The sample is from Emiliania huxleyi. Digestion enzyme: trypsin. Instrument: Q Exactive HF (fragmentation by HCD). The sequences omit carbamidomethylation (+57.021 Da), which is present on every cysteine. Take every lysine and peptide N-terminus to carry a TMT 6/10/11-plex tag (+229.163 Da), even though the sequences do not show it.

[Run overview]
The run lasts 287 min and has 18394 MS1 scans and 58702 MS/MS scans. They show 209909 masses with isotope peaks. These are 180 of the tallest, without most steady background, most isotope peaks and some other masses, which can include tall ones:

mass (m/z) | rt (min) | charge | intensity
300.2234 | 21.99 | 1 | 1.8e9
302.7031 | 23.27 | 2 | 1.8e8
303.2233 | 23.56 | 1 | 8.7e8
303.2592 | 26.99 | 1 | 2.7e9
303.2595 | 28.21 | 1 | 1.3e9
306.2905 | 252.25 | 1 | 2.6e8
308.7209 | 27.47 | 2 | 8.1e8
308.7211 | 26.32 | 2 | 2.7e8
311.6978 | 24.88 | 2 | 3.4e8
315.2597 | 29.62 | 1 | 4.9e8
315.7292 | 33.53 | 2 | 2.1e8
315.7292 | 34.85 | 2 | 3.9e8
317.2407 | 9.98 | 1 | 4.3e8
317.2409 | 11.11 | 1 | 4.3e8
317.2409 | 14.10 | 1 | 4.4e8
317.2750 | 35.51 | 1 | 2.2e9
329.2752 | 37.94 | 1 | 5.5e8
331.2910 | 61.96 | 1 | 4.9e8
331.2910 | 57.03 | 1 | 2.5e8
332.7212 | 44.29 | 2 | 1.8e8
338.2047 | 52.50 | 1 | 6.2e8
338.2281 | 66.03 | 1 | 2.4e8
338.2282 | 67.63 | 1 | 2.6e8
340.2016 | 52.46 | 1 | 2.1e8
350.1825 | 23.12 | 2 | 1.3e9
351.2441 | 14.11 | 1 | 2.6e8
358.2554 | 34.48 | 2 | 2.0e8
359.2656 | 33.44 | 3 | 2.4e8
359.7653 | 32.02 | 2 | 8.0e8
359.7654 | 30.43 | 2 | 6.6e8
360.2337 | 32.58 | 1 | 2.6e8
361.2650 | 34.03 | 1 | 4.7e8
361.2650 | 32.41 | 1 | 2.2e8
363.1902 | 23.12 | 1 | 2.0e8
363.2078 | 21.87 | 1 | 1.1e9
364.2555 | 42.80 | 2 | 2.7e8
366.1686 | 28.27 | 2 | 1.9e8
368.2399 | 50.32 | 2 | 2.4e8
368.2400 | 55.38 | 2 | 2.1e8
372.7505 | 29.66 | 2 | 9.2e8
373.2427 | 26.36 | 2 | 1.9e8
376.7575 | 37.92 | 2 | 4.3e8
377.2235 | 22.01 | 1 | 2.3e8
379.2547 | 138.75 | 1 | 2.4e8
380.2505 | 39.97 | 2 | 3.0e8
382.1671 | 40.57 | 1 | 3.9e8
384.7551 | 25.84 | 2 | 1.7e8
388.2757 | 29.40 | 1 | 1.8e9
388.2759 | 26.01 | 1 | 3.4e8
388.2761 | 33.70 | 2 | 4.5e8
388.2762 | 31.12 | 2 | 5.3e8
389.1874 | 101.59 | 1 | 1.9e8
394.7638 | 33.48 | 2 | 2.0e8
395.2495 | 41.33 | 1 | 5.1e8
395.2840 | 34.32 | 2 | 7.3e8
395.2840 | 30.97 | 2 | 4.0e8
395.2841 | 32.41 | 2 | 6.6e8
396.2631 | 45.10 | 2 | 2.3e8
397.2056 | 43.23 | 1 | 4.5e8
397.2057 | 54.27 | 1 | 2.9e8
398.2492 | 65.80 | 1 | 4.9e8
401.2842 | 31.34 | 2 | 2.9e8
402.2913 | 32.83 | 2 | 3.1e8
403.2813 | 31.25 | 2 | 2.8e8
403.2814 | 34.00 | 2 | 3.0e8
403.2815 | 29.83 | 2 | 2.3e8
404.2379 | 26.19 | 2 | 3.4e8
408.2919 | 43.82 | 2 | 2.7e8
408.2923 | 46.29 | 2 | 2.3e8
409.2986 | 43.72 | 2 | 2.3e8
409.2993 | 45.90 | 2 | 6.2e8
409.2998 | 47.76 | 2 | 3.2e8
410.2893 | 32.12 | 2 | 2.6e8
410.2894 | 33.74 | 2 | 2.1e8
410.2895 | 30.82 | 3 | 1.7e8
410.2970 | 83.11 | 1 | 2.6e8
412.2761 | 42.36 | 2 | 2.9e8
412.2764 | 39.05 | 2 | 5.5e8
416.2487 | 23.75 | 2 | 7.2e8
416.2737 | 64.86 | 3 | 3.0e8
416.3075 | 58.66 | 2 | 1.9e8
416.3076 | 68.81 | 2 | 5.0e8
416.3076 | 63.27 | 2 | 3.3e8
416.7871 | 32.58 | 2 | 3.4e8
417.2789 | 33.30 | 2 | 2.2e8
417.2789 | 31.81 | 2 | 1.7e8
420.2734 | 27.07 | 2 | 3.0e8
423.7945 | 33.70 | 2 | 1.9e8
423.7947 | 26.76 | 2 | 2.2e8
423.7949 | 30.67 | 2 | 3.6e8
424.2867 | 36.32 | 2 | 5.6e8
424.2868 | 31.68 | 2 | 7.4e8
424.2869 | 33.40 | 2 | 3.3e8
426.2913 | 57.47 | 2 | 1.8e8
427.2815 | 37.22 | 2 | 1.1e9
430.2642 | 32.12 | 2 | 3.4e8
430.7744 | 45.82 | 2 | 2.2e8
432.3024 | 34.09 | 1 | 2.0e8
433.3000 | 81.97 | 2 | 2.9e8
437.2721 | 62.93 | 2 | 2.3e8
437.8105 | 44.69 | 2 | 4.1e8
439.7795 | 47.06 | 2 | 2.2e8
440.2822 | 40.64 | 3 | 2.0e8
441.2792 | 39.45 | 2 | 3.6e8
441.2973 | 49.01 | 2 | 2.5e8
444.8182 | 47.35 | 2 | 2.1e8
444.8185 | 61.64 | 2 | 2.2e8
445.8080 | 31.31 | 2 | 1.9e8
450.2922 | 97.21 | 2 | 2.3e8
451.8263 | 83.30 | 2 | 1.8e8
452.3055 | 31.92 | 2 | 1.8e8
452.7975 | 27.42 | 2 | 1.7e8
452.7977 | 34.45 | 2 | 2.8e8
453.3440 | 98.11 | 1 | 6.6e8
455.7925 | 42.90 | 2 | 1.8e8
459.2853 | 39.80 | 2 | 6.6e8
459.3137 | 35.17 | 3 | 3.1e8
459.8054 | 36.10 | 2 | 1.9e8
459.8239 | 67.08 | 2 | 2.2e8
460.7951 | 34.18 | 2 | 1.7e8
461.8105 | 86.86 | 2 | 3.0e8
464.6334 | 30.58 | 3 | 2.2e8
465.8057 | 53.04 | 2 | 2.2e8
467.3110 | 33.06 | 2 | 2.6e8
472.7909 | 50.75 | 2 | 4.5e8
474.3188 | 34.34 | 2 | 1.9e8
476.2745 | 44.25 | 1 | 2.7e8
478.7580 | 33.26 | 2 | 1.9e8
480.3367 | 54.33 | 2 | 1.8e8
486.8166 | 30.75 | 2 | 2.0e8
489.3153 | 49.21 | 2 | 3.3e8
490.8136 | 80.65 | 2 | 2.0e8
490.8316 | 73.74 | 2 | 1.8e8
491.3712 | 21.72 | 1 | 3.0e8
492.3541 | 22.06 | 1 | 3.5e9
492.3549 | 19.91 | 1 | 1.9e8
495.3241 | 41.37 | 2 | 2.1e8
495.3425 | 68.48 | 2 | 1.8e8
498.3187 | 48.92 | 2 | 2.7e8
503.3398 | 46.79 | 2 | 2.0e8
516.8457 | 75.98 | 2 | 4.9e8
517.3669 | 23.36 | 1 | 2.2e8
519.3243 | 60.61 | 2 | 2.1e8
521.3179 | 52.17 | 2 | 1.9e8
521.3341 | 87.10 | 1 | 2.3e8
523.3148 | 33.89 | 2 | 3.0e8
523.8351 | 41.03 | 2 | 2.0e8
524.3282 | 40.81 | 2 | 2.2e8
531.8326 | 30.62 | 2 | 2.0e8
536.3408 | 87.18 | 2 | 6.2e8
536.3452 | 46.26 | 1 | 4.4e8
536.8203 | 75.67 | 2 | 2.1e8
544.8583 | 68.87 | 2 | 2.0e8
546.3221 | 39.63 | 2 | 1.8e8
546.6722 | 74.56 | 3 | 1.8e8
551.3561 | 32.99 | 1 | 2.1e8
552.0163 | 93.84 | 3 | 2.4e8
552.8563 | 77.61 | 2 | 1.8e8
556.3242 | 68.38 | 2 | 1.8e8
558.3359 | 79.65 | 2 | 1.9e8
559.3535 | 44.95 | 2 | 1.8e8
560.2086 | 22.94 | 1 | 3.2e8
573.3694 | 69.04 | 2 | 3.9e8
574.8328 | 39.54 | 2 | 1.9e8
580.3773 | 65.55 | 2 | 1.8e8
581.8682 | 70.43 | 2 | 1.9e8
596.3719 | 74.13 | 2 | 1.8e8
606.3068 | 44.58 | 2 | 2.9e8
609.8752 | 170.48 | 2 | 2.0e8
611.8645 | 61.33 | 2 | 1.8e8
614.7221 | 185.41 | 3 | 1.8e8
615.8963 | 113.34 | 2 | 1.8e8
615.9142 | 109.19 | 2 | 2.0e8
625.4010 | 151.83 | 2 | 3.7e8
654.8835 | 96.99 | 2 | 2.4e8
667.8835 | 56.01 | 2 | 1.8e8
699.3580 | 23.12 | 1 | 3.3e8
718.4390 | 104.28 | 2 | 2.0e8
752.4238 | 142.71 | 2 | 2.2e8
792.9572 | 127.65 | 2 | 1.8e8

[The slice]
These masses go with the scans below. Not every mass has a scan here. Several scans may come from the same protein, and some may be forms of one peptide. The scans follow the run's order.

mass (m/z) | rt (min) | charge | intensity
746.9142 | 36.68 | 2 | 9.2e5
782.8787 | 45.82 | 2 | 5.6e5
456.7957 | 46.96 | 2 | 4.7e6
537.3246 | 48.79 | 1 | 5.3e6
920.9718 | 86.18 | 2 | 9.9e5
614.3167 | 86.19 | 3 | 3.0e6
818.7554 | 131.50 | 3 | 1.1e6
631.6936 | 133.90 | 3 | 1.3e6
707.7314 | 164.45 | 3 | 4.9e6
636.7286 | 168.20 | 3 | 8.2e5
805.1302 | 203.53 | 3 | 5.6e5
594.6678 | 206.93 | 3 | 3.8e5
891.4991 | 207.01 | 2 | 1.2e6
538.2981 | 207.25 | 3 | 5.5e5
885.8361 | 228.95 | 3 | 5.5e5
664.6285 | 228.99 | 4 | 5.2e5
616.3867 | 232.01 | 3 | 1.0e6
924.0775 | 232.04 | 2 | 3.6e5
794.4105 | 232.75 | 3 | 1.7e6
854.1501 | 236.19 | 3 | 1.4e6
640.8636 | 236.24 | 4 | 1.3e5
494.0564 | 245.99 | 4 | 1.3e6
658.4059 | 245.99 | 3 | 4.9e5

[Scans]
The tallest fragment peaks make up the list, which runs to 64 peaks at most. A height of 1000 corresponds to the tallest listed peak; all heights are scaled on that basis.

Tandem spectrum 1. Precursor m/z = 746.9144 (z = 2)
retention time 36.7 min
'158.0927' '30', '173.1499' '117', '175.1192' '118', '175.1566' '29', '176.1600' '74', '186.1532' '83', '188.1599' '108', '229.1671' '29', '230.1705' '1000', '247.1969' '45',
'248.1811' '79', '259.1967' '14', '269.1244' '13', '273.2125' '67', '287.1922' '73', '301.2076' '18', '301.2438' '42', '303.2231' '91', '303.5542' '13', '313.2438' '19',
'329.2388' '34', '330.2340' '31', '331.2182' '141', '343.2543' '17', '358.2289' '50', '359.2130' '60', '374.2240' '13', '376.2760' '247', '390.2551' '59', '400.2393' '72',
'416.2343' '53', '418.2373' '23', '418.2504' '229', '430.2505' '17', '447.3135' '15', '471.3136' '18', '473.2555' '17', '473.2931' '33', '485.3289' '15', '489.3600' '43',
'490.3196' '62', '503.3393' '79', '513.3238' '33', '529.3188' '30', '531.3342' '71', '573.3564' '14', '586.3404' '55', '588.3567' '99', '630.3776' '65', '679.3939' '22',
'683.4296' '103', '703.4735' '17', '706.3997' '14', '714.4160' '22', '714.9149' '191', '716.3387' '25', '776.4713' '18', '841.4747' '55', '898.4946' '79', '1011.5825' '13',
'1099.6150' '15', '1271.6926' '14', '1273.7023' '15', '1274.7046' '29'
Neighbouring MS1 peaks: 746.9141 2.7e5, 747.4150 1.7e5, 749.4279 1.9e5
Matches:
- TSLGPNGM[Oxidation]NK, near certain, 99%
From: CCT-theta (EMIHUDRAFT_109999, R1FNH9)
Labelled peaks: 376.2760 is y1; 490.3196 is y2; 331.2182 is b1; 418.2504 is b2; 531.3342 is b3; 588.3567 is b4; 473.2931 is y2-NH3; 573.3564 is y3-CH4SO; 630.3776 is y4-CH4SO; 841.4747 is y6-CH4SO; 898.4946 is y7-CH4SO; 1011.5825 is y8-CH4SO; 400.2393 is b2-H2O; 513.3238 is b3-H2O; 303.2231 is a1; 390.2551 is a2; 503.3393 is a3; 714.9149 is precursor-CH4SO^2; 269.1244 is int(GPN); 230.1705 is tag ion

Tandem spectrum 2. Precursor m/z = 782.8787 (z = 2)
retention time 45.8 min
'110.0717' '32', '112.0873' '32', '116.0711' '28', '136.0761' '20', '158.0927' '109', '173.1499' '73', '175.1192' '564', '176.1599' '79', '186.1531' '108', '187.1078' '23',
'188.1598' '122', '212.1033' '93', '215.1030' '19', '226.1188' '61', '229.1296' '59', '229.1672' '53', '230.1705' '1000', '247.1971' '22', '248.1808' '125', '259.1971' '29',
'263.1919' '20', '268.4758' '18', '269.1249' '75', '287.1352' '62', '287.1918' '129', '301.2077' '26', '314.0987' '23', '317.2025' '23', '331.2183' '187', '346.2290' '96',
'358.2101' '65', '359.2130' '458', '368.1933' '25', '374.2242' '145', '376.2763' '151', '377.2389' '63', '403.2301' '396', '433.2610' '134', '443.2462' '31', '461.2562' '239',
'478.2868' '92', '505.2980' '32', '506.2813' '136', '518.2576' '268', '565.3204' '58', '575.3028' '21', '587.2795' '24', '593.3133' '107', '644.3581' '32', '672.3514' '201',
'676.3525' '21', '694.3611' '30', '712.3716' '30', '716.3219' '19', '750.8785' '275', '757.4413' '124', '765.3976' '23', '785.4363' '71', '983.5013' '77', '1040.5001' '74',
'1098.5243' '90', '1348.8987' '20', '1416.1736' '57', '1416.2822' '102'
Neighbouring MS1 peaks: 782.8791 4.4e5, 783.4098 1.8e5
Matches:
- GSSPNIM[Oxidation]DDVER, very likely, 95%
From: CCT-theta (EMIHUDRAFT_109999, R1FNH9)
Labelled peaks: 175.1192 is y1; 403.2301 is y3; 518.2576 is y4; 287.1918 is b1; 374.2242 is b2; 461.2562 is b3; 672.3514 is b5; 785.4363 is b6; 158.0927 is y1-NH3; 287.1352 is y2-NH3; 716.3219 is y6-CH4SO; 1040.5001 is y9-CH4SO; 443.2462 is b3-H2O; 983.5013 is b8-CH4SO; 1098.5243 is b9-CH4SO; 259.1971 is a1; 346.2290 is a2; 433.2610 is a3; 644.3581 is a5; 757.4413 is a6; 750.8785 is precursor-CH4SO^2; 112.0873 is imm R-NH3; 230.1705 is tag ion

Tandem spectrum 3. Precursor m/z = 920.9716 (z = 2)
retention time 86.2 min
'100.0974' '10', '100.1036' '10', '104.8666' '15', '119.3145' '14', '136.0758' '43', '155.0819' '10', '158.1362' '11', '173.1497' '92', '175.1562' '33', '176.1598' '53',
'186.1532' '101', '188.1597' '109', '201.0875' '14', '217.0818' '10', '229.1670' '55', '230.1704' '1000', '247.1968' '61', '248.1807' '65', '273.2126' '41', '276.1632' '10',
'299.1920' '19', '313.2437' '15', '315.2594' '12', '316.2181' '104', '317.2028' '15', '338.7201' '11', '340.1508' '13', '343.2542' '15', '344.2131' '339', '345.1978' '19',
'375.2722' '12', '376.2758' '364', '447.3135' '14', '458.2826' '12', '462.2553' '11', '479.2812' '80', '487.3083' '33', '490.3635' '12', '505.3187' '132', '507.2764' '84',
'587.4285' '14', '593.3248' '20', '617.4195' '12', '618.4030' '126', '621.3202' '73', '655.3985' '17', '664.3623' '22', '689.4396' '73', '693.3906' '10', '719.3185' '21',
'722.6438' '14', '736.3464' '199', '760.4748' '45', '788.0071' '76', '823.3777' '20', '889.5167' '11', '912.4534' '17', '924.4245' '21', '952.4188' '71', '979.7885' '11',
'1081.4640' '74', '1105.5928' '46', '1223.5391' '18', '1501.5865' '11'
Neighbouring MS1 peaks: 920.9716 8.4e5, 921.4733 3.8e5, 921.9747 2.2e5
Matches:
- NYNDSEEAALEK, near certain, 99%
From: CCT-theta (EMIHUDRAFT_109999, R1FNH9)
Labelled peaks: 376.2758 is y1; 505.3187 is y2; 618.4030 is y3; 689.4396 is y4; 760.4748 is y5; 889.5167 is y6; 1105.5928 is y8; 344.2131 is b1; 507.2764 is b2; 621.3202 is b3; 736.3464 is b4; 823.3777 is b5; 952.4188 is b6; 1081.4640 is b7; 1223.5391 is b9; 487.3083 is y2-H2O; 719.3185 is b4-NH3; 316.2181 is a1; 479.2812 is a2; 593.3248 is a3; 924.4245 is a6; 912.4534 is precursor-NH3^2; 201.0875 is int(EA); 217.0818 is int(SE); 136.0758 is imm Y; 230.1704 is tag ion

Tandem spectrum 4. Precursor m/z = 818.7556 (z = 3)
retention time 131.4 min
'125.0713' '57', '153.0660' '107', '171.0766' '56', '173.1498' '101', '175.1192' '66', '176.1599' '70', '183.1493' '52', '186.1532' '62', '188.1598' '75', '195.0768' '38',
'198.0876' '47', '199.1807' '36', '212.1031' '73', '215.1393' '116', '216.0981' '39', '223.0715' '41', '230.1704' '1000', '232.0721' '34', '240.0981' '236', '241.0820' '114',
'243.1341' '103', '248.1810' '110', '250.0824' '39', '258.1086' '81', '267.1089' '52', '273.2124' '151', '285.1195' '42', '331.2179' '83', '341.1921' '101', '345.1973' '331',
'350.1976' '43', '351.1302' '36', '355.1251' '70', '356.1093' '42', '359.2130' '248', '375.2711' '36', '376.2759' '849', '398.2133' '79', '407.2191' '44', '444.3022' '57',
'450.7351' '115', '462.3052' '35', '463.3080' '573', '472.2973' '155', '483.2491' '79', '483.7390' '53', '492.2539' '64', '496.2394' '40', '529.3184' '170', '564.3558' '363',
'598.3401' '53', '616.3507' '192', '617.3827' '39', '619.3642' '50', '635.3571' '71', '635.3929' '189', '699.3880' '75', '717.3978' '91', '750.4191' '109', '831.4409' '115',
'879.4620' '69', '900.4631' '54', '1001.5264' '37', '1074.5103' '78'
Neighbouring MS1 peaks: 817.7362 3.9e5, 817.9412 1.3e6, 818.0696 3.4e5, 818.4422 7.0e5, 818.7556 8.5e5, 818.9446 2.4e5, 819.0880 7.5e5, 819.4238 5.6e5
Matches:
- EIGSTNCTILEQEDATSK, near certain, 99%
From: CCT-theta (EMIHUDRAFT_109999, R1FNH9)
Labelled peaks: 376.2759 is y1; 463.3080 is y2; 564.3558 is y3; 635.3929 is y4; 750.4191 is y5; 879.4620 is y6; 359.2130 is b1; 472.2973 is b2; 529.3184 is b3; 616.3507 is b4; 717.3978 is b5; 831.4409 is b6; 617.3827 is y4-H2O; 598.3401 is b4-H2O; 699.3880 is b5-H2O; 1074.5103 is b8-H2O; 331.2179 is a1; 444.3022 is a2; 198.0876 is int(TN-H2O); 215.1393 is int(TI); 216.0981 is int(TN); 240.0981 is int(EQ-H2O); 243.1341 is int(LE); 258.1086 is int(EQ); 230.1704 is tag ion

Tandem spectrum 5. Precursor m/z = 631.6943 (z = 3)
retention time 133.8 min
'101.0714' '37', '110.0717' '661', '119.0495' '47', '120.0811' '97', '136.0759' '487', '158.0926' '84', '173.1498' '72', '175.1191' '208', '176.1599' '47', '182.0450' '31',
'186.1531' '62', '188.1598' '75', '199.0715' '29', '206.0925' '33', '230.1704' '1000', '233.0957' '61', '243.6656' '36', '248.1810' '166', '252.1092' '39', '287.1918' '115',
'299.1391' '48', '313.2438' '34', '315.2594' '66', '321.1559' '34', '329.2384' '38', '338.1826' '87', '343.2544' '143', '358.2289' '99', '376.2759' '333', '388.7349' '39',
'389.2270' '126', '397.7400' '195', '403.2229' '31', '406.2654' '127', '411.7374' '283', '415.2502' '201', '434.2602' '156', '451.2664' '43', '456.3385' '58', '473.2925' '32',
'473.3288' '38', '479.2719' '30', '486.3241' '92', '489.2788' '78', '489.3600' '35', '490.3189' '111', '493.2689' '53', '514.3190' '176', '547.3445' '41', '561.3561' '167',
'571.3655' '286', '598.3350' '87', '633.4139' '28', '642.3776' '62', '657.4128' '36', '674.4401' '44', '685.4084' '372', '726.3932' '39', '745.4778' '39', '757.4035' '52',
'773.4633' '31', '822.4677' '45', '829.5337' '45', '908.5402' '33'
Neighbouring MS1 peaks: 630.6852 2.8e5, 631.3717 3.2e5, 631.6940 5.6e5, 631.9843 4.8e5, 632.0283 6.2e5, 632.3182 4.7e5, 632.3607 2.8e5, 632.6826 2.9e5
Matches:
- LIDNHYYAIANK, near certain, 99%
From: Nucleoside-diphosphate kinase (EHUX00137_LOCUS15236, A0A7S3WA62)
Labelled peaks: 376.2759 is y1; 490.3189 is y2; 561.3561 is y3; 674.4401 is y4; 745.4778 is y5; 908.5402 is y6; 343.2544 is b1; 456.3385 is b2; 571.3655 is b3; 685.4084 is b4; 822.4677 is b5; 411.7374 is b5^2; 493.2689 is b6^2; 473.2925 is y2-NH3; 657.4128 is y4-NH3; 403.2229 is b5-NH3^2; 315.2594 is a1; 252.1092 is int(NH); 110.0717 is imm H; 136.0759 is imm Y; 230.1704 is tag ion

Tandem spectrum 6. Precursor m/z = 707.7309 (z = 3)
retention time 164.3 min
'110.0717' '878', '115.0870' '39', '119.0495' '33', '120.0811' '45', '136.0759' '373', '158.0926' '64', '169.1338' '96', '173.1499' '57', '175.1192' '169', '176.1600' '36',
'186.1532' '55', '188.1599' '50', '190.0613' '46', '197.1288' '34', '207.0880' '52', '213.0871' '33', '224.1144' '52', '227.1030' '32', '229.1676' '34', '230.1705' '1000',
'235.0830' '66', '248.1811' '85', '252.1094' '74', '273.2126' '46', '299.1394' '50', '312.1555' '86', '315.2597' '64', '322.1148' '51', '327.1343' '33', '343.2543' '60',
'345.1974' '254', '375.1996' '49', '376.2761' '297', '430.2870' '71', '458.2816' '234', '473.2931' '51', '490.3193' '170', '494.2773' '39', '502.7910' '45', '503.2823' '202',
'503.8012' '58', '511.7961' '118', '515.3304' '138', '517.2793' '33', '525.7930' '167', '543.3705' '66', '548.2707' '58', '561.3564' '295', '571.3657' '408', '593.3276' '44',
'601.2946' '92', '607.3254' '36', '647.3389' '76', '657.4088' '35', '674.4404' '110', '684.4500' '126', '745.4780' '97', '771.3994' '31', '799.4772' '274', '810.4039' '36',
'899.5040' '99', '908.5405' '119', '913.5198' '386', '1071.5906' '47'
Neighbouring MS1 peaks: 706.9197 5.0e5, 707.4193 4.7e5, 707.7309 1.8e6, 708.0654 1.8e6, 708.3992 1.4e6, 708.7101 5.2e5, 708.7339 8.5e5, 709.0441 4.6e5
Against scan 5, the neutral mass is about 228.11 Da heavier. Shared peaks include that scan's y1, y2, y3, y4, y5 and y6. Moved by the same mass, divided by the ion's charge: scan 5's b1 to 571.3657 (b3 here), b2 to 684.4500 (b4 here), b3 to 799.4772 (b5 here), b4 to 913.5198 (b6 here), b5^2 to 525.7930 (b7^2 here).
Matches:
- DLLIDNHYYAIANK, near certain, 99%
From: Nucleoside-diphosphate kinase (EHUX00137_LOCUS15236, A0A7S3WA62)
Labelled peaks: 376.2761 is y1; 490.3193 is y2; 561.3564 is y3; 674.4404 is y4; 745.4780 is y5; 908.5405 is y6; 345.1974 is b1; 458.2816 is b2; 571.3657 is b3; 684.4500 is b4; 799.4772 is b5; 913.5198 is b6; 525.7930 is b7^2; 607.3254 is b8^2; 473.2931 is y2-NH3; 657.4088 is y4-NH3; 517.2793 is b7-NH3^2; 430.2870 is a2; 543.3705 is a3; 224.1144 is int(NH-CO); 252.1094 is int(NH); 299.1394 is int(YY-CO); 327.1343 is int(YY); 110.0717 is imm H; 136.0759 is imm Y; 230.1705 is tag ion

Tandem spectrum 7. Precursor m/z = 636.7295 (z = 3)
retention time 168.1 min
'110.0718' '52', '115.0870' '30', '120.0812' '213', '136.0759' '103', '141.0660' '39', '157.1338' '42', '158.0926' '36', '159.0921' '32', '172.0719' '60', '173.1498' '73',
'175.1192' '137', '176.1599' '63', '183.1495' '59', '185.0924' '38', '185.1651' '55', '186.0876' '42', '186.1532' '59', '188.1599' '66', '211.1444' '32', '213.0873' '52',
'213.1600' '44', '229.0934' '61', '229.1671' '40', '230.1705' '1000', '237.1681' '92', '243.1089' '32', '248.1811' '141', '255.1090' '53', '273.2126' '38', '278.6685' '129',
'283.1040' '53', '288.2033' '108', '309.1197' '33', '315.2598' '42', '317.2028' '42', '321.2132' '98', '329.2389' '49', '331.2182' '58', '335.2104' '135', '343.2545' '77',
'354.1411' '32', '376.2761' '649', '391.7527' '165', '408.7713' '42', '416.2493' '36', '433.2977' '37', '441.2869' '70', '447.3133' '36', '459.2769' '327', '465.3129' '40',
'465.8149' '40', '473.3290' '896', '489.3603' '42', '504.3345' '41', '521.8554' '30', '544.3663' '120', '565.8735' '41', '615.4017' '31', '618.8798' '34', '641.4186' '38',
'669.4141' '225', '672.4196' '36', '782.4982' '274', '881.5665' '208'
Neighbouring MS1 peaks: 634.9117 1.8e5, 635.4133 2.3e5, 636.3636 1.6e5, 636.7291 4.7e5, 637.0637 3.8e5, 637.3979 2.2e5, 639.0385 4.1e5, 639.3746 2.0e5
Matches:
- TQPLLVLANGGAAPK, near certain, 99%
From: Uncharacterized protein (EHUX00137_LOCUS33622, A0A6V2UGL2)
Labelled peaks: 376.2761 is y1; 473.3290 is y2; 237.1681 is y2^2; 544.3663 is y3; 615.4017 is y4; 672.4196 is y5; 331.2182 is b1; 459.2769 is b2; 669.4141 is b4; 782.4982 is b5; 881.5665 is b6; 641.4186 is a4; 158.0926 is int(AN-CO); 172.0719 is int(NG); 183.1495 is int(PL-CO); 185.1651 is int(LV-CO); 186.0876 is int(AN); 211.1444 is int(PL); 213.1600 is int(LV); 229.0934 is int(NGG); 243.1089 is int(ANG); 230.1705 is tag ion

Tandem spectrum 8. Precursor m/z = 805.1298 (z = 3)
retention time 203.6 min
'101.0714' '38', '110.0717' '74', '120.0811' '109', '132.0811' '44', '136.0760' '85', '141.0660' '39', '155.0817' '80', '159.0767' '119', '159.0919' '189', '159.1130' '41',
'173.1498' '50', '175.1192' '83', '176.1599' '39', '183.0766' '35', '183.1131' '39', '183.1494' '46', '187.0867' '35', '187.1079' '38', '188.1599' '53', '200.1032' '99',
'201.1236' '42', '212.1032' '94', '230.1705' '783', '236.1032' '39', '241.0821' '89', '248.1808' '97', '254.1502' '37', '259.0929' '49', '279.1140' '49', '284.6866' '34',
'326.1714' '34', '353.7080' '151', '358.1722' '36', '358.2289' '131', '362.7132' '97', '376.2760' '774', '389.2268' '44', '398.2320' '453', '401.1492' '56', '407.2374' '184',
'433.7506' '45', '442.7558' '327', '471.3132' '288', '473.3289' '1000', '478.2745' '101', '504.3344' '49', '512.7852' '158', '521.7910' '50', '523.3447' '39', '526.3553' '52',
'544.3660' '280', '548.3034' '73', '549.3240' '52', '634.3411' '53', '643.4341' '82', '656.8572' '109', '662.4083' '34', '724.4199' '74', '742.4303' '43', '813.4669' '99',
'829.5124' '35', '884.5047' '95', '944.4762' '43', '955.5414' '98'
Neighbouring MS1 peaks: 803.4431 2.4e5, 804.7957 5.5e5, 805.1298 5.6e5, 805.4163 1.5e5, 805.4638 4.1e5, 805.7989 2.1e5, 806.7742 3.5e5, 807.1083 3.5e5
Matches:
- QLPSSAAASAQAISAWVAPK picked at isotope +1, near certain, 99%
From: Uncharacterized protein (EHUX00137_LOCUS33622, A0A6V2UGL2)
Labelled peaks: 376.2760 is y1; 473.3289 is y2; 544.3660 is y3; 643.4341 is y4; 829.5124 is y5; 358.2289 is b1; 471.3132 is b2; 742.4303 is b5; 813.4669 is b6; 884.5047 is b7; 955.5414 is b8; 526.3553 is y3-H2O; 724.4199 is b5-H2O; 141.0660 is int(SA-H2O); 159.0767 is int(SA); 183.1131 is int(IS-H2O); 200.1032 is int(AQ); 201.1236 is int(IS); 358.1722 is int(ASAQ); 101.0714 is imm Q; 159.0919 is imm W; 230.1705 is tag ion

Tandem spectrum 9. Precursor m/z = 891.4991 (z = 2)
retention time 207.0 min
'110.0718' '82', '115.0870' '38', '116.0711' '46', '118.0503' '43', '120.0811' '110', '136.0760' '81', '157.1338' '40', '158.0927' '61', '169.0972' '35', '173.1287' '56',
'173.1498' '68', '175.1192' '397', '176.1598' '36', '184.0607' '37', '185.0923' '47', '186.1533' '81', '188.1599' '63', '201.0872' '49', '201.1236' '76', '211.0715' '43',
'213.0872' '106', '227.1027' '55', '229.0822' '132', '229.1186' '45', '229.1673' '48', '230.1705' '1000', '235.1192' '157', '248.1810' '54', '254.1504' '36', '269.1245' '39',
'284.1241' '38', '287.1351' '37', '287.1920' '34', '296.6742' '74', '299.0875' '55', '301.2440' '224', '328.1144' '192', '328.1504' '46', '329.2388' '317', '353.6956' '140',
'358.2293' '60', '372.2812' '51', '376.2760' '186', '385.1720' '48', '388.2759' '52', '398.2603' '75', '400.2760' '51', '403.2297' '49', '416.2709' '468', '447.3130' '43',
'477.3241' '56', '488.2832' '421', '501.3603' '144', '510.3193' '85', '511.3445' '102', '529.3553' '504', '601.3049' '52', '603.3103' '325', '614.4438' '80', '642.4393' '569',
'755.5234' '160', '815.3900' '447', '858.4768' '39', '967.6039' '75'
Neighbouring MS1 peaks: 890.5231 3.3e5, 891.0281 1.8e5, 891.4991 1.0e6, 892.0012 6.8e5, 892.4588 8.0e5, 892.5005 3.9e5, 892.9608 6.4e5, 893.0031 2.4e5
Matches:
- VSLLLPDPDDLAER, near certain, 99%
From: Uncharacterized protein (EHUX00137_LOCUS33622, A0A6V2UGL2)
Labelled peaks: 175.1192 is y1; 488.2832 is y4; 603.3103 is y5; 815.3900 is y7; 329.2388 is b1; 416.2709 is b2; 529.3553 is b3; 642.4393 is b4; 755.5234 is b5; 967.6039 is b7; 158.0927 is y1-NH3; 287.1351 is y2-NH3; 398.2603 is b2-H2O; 511.3445 is b3-H2O; 301.2440 is a1; 388.2759 is a2; 501.3603 is a3; 614.4438 is a4; 173.1287 is int(SL-CO); 185.0923 is int(PD-CO); 201.0872 is int(AE); 201.1236 is int(SL); 213.0872 is int(PD); 229.1186 is int(DL); 328.1144 is int(DPD); 230.1705 is tag ion

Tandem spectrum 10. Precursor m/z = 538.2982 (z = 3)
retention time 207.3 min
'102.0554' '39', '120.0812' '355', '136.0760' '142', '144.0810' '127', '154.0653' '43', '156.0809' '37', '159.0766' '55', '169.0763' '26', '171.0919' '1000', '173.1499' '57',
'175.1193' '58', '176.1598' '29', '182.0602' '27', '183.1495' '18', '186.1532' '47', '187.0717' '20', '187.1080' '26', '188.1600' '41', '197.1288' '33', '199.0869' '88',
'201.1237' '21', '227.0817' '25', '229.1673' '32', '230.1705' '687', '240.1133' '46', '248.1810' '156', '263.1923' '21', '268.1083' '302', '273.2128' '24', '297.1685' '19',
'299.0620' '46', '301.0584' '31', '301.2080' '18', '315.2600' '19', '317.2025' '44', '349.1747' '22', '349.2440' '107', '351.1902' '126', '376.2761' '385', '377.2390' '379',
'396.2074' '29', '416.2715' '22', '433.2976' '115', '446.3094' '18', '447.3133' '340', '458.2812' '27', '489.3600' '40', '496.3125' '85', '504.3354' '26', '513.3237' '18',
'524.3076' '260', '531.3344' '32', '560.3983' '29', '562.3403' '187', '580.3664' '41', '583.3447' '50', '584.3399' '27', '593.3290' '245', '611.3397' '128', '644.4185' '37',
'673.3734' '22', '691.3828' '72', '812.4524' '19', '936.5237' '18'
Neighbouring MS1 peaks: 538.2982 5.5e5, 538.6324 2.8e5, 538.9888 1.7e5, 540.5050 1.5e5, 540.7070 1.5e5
Matches: not identified

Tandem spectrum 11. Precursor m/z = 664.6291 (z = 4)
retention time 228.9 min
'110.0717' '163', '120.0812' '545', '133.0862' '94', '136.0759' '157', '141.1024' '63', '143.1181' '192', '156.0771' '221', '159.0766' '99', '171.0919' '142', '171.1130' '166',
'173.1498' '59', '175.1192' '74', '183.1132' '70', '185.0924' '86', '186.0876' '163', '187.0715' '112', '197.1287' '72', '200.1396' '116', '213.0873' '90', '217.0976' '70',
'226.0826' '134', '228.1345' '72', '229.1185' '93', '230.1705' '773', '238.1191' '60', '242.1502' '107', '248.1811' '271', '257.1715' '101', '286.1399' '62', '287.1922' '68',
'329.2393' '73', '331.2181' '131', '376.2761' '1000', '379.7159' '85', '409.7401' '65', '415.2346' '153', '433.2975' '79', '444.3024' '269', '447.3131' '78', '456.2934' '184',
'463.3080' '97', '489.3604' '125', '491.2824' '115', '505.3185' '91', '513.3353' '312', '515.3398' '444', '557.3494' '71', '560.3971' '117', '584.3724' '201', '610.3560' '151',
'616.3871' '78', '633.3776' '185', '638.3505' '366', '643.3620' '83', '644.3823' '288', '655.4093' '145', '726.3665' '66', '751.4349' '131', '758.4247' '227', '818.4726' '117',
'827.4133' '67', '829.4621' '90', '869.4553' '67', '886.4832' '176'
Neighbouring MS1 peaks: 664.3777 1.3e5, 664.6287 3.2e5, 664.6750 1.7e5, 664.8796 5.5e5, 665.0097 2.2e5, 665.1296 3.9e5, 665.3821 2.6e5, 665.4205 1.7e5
Matches:
- TLAENAGLDAANIVAALYAAHK, near certain, 99%
From: CCT-theta (EMIHUDRAFT_109999, R1FNH9)
Labelled peaks: 376.2761 is y1; 513.3353 is y2; 257.1715 is y2^2; 584.3724 is y3; 655.4093 is y4; 818.4726 is y5; 409.7401 is y5^2; 331.2181 is b1; 444.3024 is b2; 515.3398 is b3; 644.3823 is b4; 758.4247 is b5; 829.4621 is b6; 886.4832 is b7; 869.4553 is b7-NH3; 616.3871 is a4; 242.1502 is int(AGL); 286.1399 is int(GLD); 110.0717 is imm H; 136.0759 is imm Y; 230.1705 is tag ion

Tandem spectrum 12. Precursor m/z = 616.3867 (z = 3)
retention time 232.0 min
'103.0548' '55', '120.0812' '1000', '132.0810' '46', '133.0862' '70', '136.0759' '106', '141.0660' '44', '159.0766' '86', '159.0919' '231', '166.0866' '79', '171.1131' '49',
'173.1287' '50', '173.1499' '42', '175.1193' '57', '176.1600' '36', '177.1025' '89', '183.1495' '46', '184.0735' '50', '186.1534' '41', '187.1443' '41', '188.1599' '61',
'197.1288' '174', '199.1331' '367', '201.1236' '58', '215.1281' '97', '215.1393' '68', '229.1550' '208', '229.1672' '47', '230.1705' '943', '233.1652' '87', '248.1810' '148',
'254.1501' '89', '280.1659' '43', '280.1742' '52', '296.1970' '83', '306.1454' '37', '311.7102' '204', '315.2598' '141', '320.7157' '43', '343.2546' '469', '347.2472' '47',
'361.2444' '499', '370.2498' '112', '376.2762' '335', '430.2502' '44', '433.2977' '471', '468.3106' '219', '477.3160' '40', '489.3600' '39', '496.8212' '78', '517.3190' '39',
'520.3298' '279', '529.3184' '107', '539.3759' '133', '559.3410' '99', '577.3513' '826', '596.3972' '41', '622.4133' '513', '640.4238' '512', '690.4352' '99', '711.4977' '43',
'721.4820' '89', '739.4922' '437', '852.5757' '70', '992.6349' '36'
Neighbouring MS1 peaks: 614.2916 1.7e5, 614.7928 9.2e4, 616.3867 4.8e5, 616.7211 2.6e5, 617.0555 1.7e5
Matches:
- IPVTVLTGFLGSGK, near certain, 99%
From: CobW/HypB/UreG nucleotide-binding domain-containing protein (EHUX00137_LOCUS23521, A0A7S3SMT7)
Labelled peaks: 376.2762 is y1; 433.2977 is y2; 520.3298 is y3; 577.3513 is y4; 690.4352 is y5; 343.2546 is b1; 539.3759 is b3; 640.4238 is b4; 739.4922 is b5; 852.5757 is b6; 559.3410 is y4-H2O; 280.1742 is y4-H2O^2; 622.4133 is b4-H2O; 721.4820 is b5-H2O; 992.6349 is b8-H2O; 315.2598 is a1; 711.4977 is a5; 141.0660 is int(TG-H2O); 159.0766 is int(TG); 171.1131 is int(LG); 173.1287 is int(VT-CO); 187.1443 is int(LT-CO); 197.1288 is int(PV); 201.1236 is int(VT); 215.1393 is int(LT); 306.1454 is int(TGF); 120.0812 is imm F; 230.1705 is tag ion

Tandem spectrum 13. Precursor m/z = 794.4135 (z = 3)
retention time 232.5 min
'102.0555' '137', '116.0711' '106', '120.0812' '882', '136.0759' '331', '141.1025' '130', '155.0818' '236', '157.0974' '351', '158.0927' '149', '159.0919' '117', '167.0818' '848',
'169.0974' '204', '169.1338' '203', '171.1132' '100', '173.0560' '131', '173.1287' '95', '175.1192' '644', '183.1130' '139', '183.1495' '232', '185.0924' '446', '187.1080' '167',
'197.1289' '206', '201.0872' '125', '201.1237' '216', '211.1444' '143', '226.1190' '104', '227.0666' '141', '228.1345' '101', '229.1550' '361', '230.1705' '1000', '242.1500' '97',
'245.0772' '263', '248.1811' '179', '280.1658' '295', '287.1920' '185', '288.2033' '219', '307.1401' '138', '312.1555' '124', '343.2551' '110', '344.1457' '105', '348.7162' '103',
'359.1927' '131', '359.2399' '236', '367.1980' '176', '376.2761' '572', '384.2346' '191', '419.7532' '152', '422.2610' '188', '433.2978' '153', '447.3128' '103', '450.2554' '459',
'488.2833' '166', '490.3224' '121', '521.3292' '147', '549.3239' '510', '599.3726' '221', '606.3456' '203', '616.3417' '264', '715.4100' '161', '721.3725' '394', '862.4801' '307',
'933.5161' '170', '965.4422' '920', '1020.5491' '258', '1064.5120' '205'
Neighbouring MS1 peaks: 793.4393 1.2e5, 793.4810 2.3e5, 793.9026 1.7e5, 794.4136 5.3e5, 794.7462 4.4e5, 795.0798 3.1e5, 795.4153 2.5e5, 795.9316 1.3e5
Matches:
- GYVGDEDVPSLSAFVQEALR, near certain, 99%
From: Uncharacterized protein (EHUX00137_LOCUS33622, A0A6V2UGL2)
Labelled peaks: 175.1192 is y1; 288.2033 is y2; 359.2399 is y3; 488.2833 is y4; 616.3417 is y5; 715.4100 is y6; 862.4801 is y7; 933.5161 is y8; 1020.5491 is y9; 287.1920 is b1; 450.2554 is b2; 549.3239 is b3; 606.3456 is b4; 721.3725 is b5; 965.4422 is b7; 1064.5120 is b8; 158.0927 is y1-NH3; 422.2610 is a2; 521.3292 is a3; 157.0974 is int(VG); 167.0818 is int(PS-H2O); 169.1338 is int(VP-CO); 173.0560 is int(GD); 173.1287 is int(SL-CO); 183.1130 is int(SL-H2O); 185.0924 is int(PS); 197.1289 is int(VP); 201.0872 is int(EA); 201.1237 is int(SL); 227.0666 is int(DE-H2O); 228.1345 is int(VQ); 245.0772 is int(DE); 312.1555 is int(DVP); 344.1457 is int(EDV); 359.1927 is int(SLSA); 102.0555 is imm E; 120.0812 is imm F; 136.0759 is imm Y; 230.1705 is tag ion

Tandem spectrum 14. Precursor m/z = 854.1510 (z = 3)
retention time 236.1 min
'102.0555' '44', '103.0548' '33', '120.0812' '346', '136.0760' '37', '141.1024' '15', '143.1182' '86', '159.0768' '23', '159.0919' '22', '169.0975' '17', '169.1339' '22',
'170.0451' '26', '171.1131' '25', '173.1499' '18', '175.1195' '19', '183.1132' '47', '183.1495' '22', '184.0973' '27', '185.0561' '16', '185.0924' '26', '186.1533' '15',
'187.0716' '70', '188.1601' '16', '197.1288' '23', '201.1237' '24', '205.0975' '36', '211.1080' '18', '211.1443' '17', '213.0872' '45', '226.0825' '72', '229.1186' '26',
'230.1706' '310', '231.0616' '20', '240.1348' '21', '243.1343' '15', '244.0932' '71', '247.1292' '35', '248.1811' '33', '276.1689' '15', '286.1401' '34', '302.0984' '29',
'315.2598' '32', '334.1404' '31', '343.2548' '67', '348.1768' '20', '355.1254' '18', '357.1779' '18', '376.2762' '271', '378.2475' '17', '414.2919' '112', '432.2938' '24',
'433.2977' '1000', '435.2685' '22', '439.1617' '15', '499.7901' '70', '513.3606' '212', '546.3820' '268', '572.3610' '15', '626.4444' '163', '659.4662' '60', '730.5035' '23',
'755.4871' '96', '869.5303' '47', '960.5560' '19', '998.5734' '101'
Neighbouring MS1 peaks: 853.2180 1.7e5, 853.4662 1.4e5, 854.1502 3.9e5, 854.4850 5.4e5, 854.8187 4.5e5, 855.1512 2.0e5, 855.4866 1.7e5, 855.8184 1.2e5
Matches:
- LAVIENEFGEVGIDDALLGK, near certain, 99%
From: CobW/HypB/UreG nucleotide-binding domain-containing protein (EHUX00137_LOCUS23521, A0A7S3SMT7)
Labelled peaks: 376.2762 is y1; 433.2977 is y2; 546.3820 is y3; 659.4662 is y4; 730.5035 is y5; 960.5560 is y7; 343.2548 is b1; 414.2919 is b2; 513.3606 is b3; 626.4444 is b4; 755.4871 is b5; 869.5303 is b6; 998.5734 is b7; 315.2598 is a1; 143.1182 is int(AV-CO); 159.0768 is int(GE-CO); 171.1131 is int(AV); 187.0716 is int(GE); 201.1237 is int(EV-CO); 205.0975 is int(FG); 211.1080 is int(EV-H2O); 226.0825 is int(EN-H2O); 229.1186 is int(EV); 231.0616 is int(DD); 243.1343 is int(IE); 244.0932 is int(EN); 286.1401 is int(GEV); 302.0984 is int(DDA); 334.1404 is int(EFG); 357.1779 is int(IEN); 102.0555 is imm E; 120.0812 is imm F; 230.1706 is tag ion

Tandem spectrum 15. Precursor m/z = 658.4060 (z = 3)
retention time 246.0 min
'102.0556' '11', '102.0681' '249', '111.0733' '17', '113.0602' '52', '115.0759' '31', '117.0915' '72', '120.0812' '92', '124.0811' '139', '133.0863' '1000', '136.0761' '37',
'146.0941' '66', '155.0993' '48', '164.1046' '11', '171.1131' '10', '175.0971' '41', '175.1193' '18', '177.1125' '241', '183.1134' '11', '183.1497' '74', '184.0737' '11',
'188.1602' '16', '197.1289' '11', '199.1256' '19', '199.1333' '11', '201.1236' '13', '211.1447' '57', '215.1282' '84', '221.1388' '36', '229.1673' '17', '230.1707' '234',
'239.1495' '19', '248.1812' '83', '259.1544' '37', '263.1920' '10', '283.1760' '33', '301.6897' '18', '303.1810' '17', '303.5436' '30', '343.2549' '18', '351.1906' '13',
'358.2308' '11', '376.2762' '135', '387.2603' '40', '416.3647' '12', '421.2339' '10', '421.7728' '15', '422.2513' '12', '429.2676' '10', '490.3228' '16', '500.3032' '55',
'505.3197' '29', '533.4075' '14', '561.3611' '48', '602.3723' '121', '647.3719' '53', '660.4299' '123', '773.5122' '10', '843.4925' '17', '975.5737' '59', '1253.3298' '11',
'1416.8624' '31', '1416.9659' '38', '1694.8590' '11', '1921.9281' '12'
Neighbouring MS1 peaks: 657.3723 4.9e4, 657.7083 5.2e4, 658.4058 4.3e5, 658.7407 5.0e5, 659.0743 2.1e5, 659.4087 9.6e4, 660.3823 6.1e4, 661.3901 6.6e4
Matches:
- LFAVLSDLAVLPEK, very likely, 95%
From: Uncharacterized protein (EMIHUDRAFT_94873, R1FR79)
Labelled peaks: 376.2762 is y1; 505.3197 is y2; 602.3723 is y3; 301.6897 is y3^2; 358.2308 is y4^2; 343.2549 is b1; 490.3228 is b2; 561.3611 is b3; 660.4299 is b4; 773.5122 is b5; 975.5737 is b7; 102.0556 is imm E; 120.0812 is imm F; 230.1707 is tag ion

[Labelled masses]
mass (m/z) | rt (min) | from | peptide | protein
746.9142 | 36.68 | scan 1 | TSLGPNGM[Oxidation]NK | CCT-theta (R1FNH9)
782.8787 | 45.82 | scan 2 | GSSPNIM[Oxidation]DDVER | CCT-theta (R1FNH9)
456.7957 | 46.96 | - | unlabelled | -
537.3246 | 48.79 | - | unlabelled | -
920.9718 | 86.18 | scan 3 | NYNDSEEAALEK | CCT-theta (R1FNH9)
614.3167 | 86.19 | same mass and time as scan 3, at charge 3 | NYNDSEEAALEK | CCT-theta (R1FNH9)
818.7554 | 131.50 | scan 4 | EIGSTNCTILEQEDATSK | CCT-theta (R1FNH9)
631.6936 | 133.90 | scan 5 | LIDNHYYAIANK | Nucleoside-diphosphate kinase (A0A7S3WA62)
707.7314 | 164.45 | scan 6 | DLLIDNHYYAIANK | Nucleoside-diphosphate kinase (A0A7S3WA62)
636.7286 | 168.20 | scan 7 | TQPLLVLANGGAAPK | Uncharacterized protein (A0A6V2UGL2)
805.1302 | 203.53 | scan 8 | QLPSSAAASAQAISAWVAPK picked at isotope +1 | Uncharacterized protein (A0A6V2UGL2)
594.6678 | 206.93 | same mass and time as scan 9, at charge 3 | VSLLLPDPDDLAER | Uncharacterized protein (A0A6V2UGL2)
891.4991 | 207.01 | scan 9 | VSLLLPDPDDLAER | Uncharacterized protein (A0A6V2UGL2)
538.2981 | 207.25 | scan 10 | unlabelled | -
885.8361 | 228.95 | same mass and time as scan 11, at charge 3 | TLAENAGLDAANIVAALYAAHK | CCT-theta (R1FNH9)
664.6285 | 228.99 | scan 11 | TLAENAGLDAANIVAALYAAHK | CCT-theta (R1FNH9)
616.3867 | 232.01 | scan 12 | IPVTVLTGFLGSGK | CobW/HypB/UreG nucleotide-binding domain-containing protein (A0A7S3SMT7)
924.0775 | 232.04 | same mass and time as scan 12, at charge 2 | IPVTVLTGFLGSGK | CobW/HypB/UreG nucleotide-binding domain-containing protein (A0A7S3SMT7)
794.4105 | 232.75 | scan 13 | GYVGDEDVPSLSAFVQEALR | Uncharacterized protein (A0A6V2UGL2)
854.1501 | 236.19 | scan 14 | LAVIENEFGEVGIDDALLGK | CobW/HypB/UreG nucleotide-binding domain-containing protein (A0A7S3SMT7)
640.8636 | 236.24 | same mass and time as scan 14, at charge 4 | LAVIENEFGEVGIDDALLGK | CobW/HypB/UreG nucleotide-binding domain-containing protein (A0A7S3SMT7)
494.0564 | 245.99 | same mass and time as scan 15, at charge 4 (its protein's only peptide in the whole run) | LFAVLSDLAVLPEK | Uncharacterized protein (R1FR79) (rests on one peptide)
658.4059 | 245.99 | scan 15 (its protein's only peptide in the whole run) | LFAVLSDLAVLPEK | Uncharacterized protein (R1FR79) (rests on one peptide)

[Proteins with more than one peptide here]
- Scans 1, 2, 3, 4 and 11: 5 peptides of CCT-theta (EMIHUDRAFT_109999, R1FNH9). These scans cover residues 46-55, 147-158, 234-251, 259-270 and 331-352 of its 417 residues.
- Scans 5 and 6: 2 peptides of Nucleoside-diphosphate kinase (EHUX00137_LOCUS15236, A0A7S3WA62). These scans cover residues 278-291 of its 295 residues.
- Scans 7, 8, 9 and 13: 4 peptides of Uncharacterized protein (EHUX00137_LOCUS33622, A0A6V2UGL2). These scans cover residues 152-186, 270-283 and 307-326 of its 709 residues.
- Scans 12 and 14: 2 peptides of CobW/HypB/UreG nucleotide-binding domain-containing protein (EHUX00137_LOCUS23521, A0A7S3SMT7). These scans cover residues 43-56 and 72-91 of its 110 residues.